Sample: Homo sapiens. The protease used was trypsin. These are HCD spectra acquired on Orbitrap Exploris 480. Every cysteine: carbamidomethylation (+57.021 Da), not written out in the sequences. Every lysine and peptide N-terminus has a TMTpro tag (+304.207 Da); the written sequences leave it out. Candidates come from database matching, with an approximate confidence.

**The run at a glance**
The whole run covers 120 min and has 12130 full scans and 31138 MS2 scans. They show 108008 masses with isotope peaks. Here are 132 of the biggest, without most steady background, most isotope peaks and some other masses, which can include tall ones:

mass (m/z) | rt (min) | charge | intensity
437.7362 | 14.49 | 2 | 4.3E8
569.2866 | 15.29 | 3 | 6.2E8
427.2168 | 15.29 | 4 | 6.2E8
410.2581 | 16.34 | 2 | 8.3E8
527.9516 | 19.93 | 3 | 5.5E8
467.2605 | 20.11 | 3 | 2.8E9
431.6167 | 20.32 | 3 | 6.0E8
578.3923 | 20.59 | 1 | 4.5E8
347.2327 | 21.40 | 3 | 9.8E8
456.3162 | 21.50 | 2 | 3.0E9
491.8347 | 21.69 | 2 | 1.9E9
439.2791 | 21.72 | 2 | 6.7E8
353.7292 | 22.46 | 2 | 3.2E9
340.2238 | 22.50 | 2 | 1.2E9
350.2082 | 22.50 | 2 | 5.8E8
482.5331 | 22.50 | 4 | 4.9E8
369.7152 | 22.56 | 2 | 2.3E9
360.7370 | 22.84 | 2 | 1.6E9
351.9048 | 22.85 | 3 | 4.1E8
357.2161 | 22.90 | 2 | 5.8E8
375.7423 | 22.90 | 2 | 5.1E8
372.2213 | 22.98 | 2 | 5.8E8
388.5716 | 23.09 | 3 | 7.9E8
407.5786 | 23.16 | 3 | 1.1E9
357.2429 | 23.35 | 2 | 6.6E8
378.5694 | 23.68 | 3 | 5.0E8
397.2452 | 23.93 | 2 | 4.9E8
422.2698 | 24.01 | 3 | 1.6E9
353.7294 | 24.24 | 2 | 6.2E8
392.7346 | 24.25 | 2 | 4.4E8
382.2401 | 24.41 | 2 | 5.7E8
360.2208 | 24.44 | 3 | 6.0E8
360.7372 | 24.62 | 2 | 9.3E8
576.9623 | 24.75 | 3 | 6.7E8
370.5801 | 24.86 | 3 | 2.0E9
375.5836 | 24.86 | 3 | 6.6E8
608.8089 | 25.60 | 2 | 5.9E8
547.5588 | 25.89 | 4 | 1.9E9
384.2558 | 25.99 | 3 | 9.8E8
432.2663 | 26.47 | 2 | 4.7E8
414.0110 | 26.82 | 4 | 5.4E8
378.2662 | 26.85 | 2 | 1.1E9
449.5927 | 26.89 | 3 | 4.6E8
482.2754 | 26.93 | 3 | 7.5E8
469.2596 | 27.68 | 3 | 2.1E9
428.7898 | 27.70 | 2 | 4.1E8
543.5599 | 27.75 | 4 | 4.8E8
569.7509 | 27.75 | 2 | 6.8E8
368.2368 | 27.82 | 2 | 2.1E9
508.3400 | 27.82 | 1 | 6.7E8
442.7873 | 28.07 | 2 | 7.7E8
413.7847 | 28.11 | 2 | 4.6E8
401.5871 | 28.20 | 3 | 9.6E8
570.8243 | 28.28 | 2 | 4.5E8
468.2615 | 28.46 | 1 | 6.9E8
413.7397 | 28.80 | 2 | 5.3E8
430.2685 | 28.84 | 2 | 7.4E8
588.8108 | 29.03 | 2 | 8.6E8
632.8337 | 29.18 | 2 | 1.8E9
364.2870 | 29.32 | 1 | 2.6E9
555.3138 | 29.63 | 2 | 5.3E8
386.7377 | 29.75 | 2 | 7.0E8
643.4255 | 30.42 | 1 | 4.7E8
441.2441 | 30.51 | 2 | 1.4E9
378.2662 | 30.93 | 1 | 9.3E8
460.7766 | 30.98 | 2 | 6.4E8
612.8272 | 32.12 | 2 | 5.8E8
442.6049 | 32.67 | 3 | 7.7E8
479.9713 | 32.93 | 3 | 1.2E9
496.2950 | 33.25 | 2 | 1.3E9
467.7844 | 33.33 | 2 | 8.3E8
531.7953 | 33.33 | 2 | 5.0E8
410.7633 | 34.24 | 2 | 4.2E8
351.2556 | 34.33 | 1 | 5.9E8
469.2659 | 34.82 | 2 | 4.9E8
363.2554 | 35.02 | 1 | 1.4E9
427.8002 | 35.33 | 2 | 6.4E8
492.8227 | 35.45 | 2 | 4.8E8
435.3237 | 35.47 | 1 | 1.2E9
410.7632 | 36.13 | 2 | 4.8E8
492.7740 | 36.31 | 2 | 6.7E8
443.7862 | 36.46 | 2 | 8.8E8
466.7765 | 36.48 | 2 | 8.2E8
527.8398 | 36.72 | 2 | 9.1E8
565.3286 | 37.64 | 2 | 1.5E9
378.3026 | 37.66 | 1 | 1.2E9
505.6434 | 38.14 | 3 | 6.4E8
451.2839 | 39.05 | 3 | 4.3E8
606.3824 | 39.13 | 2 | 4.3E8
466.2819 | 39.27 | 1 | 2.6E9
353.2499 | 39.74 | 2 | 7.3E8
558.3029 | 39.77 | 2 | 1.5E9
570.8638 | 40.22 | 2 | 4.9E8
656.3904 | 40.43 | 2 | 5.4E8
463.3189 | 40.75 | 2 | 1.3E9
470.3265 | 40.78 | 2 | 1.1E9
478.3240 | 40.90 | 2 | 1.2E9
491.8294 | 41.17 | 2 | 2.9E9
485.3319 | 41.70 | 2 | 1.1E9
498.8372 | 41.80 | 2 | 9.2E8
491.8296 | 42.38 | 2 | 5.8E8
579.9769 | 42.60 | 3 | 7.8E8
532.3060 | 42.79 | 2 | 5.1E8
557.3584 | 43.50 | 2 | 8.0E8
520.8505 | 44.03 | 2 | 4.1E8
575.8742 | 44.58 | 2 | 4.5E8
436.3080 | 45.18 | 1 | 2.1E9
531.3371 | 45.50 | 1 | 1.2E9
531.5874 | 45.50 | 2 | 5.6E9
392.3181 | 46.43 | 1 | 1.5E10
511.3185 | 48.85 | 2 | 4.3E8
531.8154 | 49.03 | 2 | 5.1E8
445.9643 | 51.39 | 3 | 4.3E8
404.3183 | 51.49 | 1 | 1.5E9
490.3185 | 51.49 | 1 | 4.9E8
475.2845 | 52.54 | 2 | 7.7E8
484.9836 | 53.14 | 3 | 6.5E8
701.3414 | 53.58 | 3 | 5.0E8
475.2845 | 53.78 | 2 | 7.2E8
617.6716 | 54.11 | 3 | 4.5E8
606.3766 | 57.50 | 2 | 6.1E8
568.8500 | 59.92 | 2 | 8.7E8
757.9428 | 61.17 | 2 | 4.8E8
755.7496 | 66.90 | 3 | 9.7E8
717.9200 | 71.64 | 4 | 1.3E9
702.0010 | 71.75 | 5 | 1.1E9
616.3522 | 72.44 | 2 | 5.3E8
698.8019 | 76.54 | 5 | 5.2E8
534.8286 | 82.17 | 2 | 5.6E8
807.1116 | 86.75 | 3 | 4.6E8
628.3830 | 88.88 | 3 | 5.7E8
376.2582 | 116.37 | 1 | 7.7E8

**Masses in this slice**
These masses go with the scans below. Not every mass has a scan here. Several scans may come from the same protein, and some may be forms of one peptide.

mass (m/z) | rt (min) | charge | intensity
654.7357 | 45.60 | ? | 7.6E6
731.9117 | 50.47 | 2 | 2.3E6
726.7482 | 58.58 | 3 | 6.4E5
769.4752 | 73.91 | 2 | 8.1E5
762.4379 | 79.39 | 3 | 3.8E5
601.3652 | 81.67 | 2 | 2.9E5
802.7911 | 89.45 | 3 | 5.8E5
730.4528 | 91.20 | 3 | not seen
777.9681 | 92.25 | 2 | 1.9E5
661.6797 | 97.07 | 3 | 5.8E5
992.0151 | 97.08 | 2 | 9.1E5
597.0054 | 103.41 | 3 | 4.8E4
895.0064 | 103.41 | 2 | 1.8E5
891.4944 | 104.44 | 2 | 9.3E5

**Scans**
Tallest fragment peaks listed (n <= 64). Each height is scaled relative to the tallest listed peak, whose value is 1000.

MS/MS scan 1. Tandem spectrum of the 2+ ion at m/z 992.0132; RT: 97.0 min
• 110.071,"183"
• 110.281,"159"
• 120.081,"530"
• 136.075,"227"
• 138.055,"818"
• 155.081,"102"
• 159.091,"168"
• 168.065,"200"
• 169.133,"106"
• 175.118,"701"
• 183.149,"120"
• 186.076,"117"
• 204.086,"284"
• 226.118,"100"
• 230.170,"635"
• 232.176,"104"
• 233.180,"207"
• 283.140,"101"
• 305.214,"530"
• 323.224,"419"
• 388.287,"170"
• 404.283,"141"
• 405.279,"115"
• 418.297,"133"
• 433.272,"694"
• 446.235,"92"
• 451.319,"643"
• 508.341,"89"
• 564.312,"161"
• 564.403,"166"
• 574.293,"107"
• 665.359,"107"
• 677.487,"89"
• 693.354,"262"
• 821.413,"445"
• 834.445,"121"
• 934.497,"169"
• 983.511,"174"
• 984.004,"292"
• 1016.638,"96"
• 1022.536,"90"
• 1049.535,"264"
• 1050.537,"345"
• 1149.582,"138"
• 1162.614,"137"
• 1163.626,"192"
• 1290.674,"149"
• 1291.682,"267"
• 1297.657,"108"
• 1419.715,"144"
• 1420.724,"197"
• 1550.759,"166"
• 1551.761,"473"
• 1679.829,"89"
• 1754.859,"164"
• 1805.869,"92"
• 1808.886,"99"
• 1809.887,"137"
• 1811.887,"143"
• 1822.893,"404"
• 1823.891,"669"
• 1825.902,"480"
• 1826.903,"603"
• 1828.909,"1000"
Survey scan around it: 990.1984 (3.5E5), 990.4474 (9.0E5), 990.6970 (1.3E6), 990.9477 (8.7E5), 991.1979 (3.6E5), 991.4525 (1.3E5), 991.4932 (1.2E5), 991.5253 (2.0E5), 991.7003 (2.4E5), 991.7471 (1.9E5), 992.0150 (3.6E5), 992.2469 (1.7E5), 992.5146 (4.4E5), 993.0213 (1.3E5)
Sequence: QMEQISQFLQAAER
Confidence: secure, 99%
Other possibilities: none close
Protein: Transgelin-2 (TAGLN2, P37802)
Labelled peaks: y1 175.118; b1 433.272; imm(F) 120.081; cleaved tag 305.214; b4 821.413; y9+i 1050.537; y9 1049.535; b3 693.354; y12+i 1420.724; y10+i 1163.626; precursor-NH3(2+) 983.511; b5 934.497; y13 1550.759; b2 564.312; y11 1290.674; y12 1419.715; b7 1149.582; y10 1162.614; y7 834.445; a1 405.279; a3 665.359; y5 574.293; y4 446.235

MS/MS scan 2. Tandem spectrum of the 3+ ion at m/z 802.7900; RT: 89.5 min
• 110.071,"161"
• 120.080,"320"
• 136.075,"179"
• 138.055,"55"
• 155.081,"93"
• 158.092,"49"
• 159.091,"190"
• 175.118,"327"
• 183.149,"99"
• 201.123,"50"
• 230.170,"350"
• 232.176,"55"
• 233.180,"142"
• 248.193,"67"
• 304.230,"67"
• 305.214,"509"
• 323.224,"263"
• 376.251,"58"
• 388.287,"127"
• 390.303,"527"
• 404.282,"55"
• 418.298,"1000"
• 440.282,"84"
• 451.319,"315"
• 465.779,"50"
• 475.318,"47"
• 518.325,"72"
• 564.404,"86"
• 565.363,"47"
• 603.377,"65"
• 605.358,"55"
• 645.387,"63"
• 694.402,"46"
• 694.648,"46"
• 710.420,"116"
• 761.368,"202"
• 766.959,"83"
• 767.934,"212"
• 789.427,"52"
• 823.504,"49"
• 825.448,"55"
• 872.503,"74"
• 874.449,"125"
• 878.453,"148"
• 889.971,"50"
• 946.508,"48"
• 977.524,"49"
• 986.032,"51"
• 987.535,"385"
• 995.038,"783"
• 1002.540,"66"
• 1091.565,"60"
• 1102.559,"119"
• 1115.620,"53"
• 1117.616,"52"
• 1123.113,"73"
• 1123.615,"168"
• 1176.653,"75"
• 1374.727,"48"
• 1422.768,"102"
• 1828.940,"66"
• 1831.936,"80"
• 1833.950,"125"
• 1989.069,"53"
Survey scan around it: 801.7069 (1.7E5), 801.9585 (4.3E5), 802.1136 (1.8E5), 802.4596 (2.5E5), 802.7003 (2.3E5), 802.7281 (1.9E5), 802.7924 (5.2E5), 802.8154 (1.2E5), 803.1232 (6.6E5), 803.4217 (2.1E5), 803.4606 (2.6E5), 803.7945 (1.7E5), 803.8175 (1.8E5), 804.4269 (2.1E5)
Sequence: IPIEDKDLINTANWR
Confidence: secure, 99%
Other possibilities: none close
Protein: Desmocollin-3 (DSC3, Q14574), a common contaminant
Labelled peaks: b1 418.298; y14(2+) 995.038; a1 390.303; cleaved tag 305.214; y8 987.535; y1 175.118; y10(2+) 767.934; y6 761.368; imm(W) 159.091; y7 874.449; y9 1102.559; b7(2+) 710.420; b8(2+) 766.959; b5 872.503; internal PIEDKD 1002.540; y11(2+) 825.448; y14 1989.069; y14-H2O(2+) 986.032; y12(2+) 889.971; b9(2+) 823.504; y1-NH3 158.092; y13(2+) 946.508

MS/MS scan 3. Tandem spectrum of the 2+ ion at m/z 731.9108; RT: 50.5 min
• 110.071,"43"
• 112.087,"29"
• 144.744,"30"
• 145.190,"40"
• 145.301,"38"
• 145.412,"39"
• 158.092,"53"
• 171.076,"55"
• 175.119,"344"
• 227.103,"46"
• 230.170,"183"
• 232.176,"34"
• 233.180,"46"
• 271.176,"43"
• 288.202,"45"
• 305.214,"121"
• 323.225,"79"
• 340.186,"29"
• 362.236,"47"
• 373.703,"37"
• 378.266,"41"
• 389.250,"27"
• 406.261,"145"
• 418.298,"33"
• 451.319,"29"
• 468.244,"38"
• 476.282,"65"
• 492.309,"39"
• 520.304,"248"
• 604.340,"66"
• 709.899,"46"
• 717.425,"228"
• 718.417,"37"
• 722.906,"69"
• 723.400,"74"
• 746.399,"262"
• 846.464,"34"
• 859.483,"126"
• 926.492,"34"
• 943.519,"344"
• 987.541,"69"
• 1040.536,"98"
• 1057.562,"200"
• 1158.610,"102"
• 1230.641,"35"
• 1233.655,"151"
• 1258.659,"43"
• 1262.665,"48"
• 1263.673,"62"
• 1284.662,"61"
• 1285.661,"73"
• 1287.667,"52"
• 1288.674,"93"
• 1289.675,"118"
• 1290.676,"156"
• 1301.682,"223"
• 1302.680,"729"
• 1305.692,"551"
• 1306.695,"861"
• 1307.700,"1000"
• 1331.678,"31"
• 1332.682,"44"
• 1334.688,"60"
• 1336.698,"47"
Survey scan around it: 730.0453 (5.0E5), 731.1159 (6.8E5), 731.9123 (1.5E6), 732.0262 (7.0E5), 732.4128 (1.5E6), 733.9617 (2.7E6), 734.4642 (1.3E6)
Sequence: TNPEIQSTLR
Confidence: secure, 99%
Other possibilities: none close
Protein: Caspase-14 (CASP14, P31944), a common contaminant
Labelled peaks: y8 943.519; y1 175.119; b4 746.399; b2 520.304; y6 717.425; y9 1057.562; b1 406.261; b5 859.483; cleaved tag 305.214; y9-NH3 1040.536; precursor-NH3(2+) 723.400; b6 987.541; precursor-H2O(2+) 722.906; y5 604.340; y4 476.282; y1-NH3 158.092; y2 288.202; y2-NH3 271.176; a1 378.266; a2 492.309; internal PEIQ 468.244; y8-NH3 926.492; y7 846.464; internal PEI 340.186; imm(R-NH3) 112.087; y3 389.250

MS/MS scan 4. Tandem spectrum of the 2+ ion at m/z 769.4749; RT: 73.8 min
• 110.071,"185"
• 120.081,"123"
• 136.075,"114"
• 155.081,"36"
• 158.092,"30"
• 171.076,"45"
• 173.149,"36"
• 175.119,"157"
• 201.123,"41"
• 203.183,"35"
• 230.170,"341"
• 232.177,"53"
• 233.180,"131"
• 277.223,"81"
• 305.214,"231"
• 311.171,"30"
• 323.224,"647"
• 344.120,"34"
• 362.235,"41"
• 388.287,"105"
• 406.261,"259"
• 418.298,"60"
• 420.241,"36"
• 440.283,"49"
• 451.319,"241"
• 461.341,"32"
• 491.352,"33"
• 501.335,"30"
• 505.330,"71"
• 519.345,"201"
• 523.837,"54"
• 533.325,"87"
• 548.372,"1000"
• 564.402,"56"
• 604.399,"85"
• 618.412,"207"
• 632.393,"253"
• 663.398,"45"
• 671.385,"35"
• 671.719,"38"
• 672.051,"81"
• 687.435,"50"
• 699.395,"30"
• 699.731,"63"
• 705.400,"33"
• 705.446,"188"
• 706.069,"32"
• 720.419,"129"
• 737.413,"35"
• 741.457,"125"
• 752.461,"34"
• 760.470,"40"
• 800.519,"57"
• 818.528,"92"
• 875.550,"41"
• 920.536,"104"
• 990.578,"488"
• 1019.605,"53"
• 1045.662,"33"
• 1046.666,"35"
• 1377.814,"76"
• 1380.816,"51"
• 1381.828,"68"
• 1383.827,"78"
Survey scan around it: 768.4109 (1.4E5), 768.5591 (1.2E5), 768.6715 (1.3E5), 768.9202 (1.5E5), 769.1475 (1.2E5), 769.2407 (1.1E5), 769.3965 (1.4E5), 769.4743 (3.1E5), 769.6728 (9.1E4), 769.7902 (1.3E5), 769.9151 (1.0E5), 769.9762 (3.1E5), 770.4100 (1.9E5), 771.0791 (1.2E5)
Sequence: TIVSIGDPK
Confidence: secure, 99%
Other possibilities: none close
Protein: Serine/threonine-protein kinase PAK 2 (PAK2, Q13177)
Labelled peaks: y2 548.372; b7 990.578; b1 406.261; y1 451.319; cleaved tag 305.214; b3 618.412; b2 519.345; b4 705.446; y4 720.419; y6 920.536; b5 818.528; b5-H2O 800.519; y7 1019.605; b4-H2O 687.435; y3 663.398; internal SI 201.123; b6 875.550; precursor-H2O(2+) 760.470; a2 491.352; b2-H2O 501.335

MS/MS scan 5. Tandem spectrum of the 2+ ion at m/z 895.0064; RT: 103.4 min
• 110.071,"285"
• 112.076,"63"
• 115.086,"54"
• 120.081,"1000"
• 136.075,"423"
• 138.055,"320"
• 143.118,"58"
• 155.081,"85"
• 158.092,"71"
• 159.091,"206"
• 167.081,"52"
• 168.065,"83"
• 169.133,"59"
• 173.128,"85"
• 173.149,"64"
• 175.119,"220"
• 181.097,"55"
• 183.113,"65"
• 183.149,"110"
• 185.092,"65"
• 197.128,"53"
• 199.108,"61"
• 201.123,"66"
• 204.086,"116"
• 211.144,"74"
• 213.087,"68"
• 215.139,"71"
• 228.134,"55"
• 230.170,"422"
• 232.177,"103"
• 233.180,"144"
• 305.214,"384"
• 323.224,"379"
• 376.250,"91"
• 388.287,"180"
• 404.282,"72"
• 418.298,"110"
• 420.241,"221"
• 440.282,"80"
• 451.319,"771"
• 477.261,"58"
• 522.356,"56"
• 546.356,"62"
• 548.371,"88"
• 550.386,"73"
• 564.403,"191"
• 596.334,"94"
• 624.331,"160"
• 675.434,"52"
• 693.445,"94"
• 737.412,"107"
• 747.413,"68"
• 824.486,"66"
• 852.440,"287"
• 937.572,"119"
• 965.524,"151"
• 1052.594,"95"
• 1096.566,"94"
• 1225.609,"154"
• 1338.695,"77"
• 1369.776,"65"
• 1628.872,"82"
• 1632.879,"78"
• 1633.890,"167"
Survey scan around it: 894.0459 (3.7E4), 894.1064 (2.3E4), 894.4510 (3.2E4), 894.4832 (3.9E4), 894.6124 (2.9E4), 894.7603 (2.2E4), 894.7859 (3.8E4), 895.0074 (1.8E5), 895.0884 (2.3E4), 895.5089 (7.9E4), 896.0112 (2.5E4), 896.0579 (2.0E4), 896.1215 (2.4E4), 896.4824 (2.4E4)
Sequence: DGFIDLMELK
Confidence: secure, 99%
Other possibilities: none close
Protein: EF-hand domain-containing protein D1 (EFHD1, Q9BUP0) (or a close relative)
Labelled peaks: imm(F) 120.081; y1 451.319; cleaved tag 305.214; b5 852.440; b1 420.241; y2 564.403; b3 624.331; b8 1225.609; b6 965.524; y5 937.572; b4 737.412; y6 1052.594; a3 596.334; y3 693.445; b7 1096.566; b9 1338.695; y4 824.486; y9 1369.776; b2 477.261; y3-H2O 675.434

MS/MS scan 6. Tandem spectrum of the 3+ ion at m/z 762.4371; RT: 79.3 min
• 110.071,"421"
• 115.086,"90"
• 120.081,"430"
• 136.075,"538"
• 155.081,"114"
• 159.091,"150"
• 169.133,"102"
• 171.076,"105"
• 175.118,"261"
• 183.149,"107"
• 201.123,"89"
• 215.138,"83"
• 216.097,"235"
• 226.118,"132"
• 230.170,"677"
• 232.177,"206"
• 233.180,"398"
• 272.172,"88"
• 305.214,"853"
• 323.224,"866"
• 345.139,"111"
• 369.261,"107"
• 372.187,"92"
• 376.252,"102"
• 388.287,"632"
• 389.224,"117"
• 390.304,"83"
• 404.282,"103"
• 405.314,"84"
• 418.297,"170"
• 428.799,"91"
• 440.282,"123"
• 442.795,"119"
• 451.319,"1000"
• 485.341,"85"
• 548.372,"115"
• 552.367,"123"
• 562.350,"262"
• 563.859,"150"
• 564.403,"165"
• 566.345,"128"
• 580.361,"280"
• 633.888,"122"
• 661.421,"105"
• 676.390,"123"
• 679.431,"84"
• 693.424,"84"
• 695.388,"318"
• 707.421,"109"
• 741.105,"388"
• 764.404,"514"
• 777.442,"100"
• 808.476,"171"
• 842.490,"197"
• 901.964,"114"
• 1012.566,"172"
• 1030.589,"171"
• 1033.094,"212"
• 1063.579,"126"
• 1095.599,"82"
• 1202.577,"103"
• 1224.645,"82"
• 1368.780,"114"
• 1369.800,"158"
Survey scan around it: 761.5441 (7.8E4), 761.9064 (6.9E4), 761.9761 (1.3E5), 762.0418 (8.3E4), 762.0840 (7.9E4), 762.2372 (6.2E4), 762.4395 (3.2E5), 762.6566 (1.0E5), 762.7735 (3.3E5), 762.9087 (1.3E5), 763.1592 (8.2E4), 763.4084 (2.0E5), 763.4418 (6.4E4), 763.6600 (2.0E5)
Sequence: KFIEM(+15.99)GFIDEK
Confidence: secure, 99%
Other possibilities: none close
Protein: Prolyl endopeptidase FAP (FAP, Q12884)
Labelled peaks: y1 451.319; cleaved tag 305.214; imm(F) 120.081; precursor-CH4SO(3+) 741.105; y3 695.388; y2 580.361; y2-H2O 562.350; y6 1012.566; y4 808.476; b4(2+) 563.859; b2(2+) 442.795; b1(2+) 369.261; y7-CH4SO 1095.599; y8-CH4SO 1224.645

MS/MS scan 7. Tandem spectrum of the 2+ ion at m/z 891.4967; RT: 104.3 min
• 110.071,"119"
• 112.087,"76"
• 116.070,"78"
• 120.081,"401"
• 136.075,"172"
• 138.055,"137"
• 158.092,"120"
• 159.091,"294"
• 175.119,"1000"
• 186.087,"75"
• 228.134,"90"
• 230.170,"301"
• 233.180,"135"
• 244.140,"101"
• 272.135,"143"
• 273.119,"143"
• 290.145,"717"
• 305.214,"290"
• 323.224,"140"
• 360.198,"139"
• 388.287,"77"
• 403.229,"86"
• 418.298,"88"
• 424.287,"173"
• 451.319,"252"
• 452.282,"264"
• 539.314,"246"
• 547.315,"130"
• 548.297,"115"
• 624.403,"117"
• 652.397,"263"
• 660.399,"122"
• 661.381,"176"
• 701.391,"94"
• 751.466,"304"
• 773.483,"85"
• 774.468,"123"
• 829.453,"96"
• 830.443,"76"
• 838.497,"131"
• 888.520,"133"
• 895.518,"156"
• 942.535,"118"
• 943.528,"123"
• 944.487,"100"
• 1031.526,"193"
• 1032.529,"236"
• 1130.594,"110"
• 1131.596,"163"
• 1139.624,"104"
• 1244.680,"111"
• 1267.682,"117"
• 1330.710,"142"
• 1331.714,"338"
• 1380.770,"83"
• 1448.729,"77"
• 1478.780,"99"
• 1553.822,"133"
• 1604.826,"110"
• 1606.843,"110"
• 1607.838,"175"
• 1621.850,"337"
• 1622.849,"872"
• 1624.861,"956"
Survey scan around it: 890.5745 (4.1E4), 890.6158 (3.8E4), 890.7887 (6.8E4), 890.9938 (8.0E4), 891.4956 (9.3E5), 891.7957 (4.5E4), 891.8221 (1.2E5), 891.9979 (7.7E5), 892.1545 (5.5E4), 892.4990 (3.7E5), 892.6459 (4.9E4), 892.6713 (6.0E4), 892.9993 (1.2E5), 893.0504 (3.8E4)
Sequence: FSLVSGWGQLLDR
Confidence: secure, 99%
Other possibilities: none close
Protein: Coagulation factor VII (F7, P08709)
Labelled peaks: y1 175.119; y2 290.145; imm(F) 120.081; b4 751.466; imm(W) 159.091; cleaved tag 305.214; b1 452.282; b3 652.397; b2 539.314; y9+i 1032.529; y9 1031.526; a1 424.287; b6 895.518; y2-H2O 272.135; y2-NH3 273.119; y12 1330.710; b5 838.497; y1-NH3 158.092; a3 624.403; y10 1130.594; y8 944.487; y6 701.391; y3 403.229; imm(R-NH3) 112.087; internal GQ 186.087

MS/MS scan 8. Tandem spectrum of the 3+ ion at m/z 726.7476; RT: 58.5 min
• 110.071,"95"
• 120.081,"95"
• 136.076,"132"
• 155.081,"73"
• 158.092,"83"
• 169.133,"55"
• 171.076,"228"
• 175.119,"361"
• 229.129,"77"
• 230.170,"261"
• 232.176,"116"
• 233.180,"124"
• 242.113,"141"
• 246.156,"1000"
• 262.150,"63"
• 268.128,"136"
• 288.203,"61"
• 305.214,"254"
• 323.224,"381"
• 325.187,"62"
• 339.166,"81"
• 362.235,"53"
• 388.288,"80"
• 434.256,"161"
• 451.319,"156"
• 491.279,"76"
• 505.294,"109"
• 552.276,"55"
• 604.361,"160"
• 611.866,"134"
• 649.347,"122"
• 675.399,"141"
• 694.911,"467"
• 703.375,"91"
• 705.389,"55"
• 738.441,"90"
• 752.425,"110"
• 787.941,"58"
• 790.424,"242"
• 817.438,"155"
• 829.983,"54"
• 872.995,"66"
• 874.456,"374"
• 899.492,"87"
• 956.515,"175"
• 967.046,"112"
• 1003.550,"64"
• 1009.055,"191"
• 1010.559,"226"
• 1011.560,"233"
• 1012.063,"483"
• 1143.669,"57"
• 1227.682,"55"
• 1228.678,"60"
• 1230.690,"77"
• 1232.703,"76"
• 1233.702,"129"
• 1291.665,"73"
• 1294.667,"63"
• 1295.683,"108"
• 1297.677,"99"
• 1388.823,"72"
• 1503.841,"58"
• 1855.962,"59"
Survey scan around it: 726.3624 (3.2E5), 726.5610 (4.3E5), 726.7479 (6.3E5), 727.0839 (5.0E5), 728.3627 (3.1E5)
Sequence: EAVAN(+0.98)KGPVSVGVDAR
Confidence: secure, 99%
Other possibilities: none close
Protein: Cathepsin S (CTSS, P25774)
Labelled peaks: y2 246.156; y11(2+) 694.911; y1 175.119; cleaved tag 305.214; b5 790.424; y10 956.515; b1 434.256; b3 604.361; b4 675.399; b6(2+) 611.866; b14(2+) 967.046; y12(2+) 752.425; b2 505.294; y7 703.375; b9(2+) 738.441; y9 899.492; y1-NH3 158.092; y2-NH3 229.129; internal GP 155.081; y11 1388.823; y15(2+) 872.995; y13(2+) 787.941; y12 1503.841

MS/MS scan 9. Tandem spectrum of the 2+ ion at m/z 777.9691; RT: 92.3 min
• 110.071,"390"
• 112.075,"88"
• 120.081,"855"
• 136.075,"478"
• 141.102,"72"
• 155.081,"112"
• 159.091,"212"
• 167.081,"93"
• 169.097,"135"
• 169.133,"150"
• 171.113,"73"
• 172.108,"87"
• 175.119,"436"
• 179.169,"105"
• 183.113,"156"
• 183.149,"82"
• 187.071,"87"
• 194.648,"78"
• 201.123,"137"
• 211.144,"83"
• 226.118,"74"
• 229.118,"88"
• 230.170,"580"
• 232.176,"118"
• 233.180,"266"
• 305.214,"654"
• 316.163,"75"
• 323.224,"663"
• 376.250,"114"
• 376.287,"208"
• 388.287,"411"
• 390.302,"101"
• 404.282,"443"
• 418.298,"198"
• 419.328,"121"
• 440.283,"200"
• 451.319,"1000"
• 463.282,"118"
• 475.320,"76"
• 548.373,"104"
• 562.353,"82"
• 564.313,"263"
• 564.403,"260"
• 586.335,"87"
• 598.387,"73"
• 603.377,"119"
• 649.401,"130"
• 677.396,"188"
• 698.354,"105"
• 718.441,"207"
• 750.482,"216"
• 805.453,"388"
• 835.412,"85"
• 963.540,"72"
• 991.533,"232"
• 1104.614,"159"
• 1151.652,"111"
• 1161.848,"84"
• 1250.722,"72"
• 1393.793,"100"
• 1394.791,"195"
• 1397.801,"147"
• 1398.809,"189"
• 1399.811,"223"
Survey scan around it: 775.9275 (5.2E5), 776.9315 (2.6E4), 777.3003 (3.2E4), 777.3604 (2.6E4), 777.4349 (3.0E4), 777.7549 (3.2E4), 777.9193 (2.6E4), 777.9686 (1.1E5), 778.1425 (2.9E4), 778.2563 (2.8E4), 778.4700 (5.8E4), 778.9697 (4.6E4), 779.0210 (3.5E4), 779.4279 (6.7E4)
Sequence: VCLQWLK
Confidence: secure, 98%
Other possibilities: none close
Protein: Prolyl endopeptidase FAP (FAP, Q12884)
Labelled peaks: y1 451.319; cleaved tag 305.214; b1 404.282; b4 805.453; b2 564.313; y2 564.403; b5 991.533; y3 750.482; imm(W) 159.091; a1 376.287; b3 677.396; b6 1104.614; a3 649.401; y6 1151.652; a5 963.540

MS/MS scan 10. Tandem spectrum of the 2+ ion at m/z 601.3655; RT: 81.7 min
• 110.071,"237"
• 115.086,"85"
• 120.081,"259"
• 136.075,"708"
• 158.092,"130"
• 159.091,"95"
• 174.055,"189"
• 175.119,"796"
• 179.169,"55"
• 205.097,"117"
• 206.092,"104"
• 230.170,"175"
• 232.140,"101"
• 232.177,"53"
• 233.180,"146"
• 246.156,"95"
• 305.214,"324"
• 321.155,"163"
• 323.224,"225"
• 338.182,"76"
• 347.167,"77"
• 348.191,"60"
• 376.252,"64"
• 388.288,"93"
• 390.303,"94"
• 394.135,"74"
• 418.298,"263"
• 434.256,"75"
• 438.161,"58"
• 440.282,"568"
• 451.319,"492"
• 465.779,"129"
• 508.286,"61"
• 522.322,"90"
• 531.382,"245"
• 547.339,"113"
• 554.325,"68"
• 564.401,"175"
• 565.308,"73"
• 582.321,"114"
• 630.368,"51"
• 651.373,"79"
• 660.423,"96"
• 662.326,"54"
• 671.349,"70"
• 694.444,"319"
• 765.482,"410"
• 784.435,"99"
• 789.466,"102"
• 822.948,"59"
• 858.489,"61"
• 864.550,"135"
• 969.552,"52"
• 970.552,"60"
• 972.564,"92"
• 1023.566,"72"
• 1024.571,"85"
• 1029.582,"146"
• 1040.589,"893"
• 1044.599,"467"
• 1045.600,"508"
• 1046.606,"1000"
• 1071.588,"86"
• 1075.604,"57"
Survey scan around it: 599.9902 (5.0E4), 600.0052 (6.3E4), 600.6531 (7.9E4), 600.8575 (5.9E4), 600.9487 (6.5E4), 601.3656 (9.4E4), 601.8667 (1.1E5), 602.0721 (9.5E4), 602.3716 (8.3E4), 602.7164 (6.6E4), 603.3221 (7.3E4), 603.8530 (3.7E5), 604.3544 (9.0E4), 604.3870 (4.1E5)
Sequence: LLYAVYR
Confidence: secure, 99%
Other possibilities: none close
Protein: Prolyl endopeptidase FAP (FAP, Q12884)
Labelled peaks: y1 175.119; imm(Y) 136.075; b4 765.482; cleaved tag 305.214; b3 694.444; b1 418.298; b2 531.382; y2-NH3 321.155; b5 864.550; y1-NH3 158.092; y6 784.435; a1 390.303; y2 338.182; y5 671.349; y4 508.286; internal LYA 348.191

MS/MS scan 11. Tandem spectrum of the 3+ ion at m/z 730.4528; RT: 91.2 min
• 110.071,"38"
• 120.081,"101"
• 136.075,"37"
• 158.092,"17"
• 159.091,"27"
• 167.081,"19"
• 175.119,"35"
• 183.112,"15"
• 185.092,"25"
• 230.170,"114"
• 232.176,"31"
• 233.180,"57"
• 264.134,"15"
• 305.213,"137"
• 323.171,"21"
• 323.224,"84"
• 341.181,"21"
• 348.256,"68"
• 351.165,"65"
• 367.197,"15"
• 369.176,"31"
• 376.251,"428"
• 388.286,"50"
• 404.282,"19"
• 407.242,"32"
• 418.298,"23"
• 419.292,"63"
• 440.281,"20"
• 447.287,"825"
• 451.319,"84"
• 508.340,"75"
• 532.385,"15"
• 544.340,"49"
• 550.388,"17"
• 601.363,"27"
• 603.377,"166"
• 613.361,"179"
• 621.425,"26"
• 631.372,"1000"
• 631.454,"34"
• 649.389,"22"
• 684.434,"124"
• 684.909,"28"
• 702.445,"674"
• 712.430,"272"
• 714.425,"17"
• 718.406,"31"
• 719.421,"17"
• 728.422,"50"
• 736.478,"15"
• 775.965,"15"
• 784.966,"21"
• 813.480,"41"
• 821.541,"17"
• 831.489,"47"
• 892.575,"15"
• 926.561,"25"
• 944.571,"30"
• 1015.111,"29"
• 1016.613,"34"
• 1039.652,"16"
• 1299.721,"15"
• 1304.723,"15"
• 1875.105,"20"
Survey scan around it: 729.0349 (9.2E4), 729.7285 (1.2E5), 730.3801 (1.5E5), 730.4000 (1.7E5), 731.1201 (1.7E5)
Sequence: ALNDKFASLIGK
Confidence: secure, 99%
Other possibilities: none close
Protein: Keratin, type II cytoskeletal 80 (KRT80, Q6KB66) (or a close relative), a common contaminant
Labelled peaks: b1 376.251; b3 603.377; cleaved tag 305.213; imm(F) 120.081; y1 451.319; y2 508.340; a1 348.256; b8(2+) 728.422; b4 718.406; b7(2+) 684.909; y3 621.425; b6(2+) 649.389; b9(2+) 784.966; y5 821.541; b8-H2O(2+) 719.421; y7 1039.652; b9-H2O(2+) 775.965; y6 892.575; y8(2+) 736.478

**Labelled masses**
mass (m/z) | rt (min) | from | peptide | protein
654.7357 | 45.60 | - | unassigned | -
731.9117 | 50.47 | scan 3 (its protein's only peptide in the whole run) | TNPEIQSTLR | CASP14, a contaminant (rests on one peptide)
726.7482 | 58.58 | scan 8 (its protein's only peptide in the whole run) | EAVAN(+0.98)KGPVSVGVDAR | CTSS (rests on one peptide)
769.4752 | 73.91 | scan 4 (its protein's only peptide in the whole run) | TIVSIGDPK | PAK2 (rests on one peptide)
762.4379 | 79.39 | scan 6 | KFIEM(+15.99)GFIDEK | FAP
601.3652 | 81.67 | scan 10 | LLYAVYR | FAP
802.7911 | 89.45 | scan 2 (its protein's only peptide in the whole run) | IPIEDKDLINTANWR | DSC3, a contaminant (rests on one peptide)
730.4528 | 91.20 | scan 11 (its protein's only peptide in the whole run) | ALNDKFASLIGK | KRT80 (or a close relative), a contaminant (rests on one peptide)
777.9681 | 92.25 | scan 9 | VCLQWLK | FAP
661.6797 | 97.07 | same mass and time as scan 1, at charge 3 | QMEQISQFLQAAER | TAGLN2
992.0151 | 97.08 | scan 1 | QMEQISQFLQAAER | TAGLN2
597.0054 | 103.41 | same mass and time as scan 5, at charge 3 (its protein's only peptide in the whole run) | DGFIDLMELK | EFHD1 (or a close relative) (rests on one peptide)
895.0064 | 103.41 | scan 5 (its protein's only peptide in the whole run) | DGFIDLMELK | EFHD1 (or a close relative) (rests on one peptide)
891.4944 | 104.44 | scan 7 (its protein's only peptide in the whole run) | FSLVSGWGQLLDR | F7 (rests on one peptide)

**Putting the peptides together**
- Scans 6, 9 and 10: 3 peptides of Prolyl endopeptidase FAP (FAP, Q12884). These scans cover residues 304-310, 584-590 and 606-616 of its 760 residues.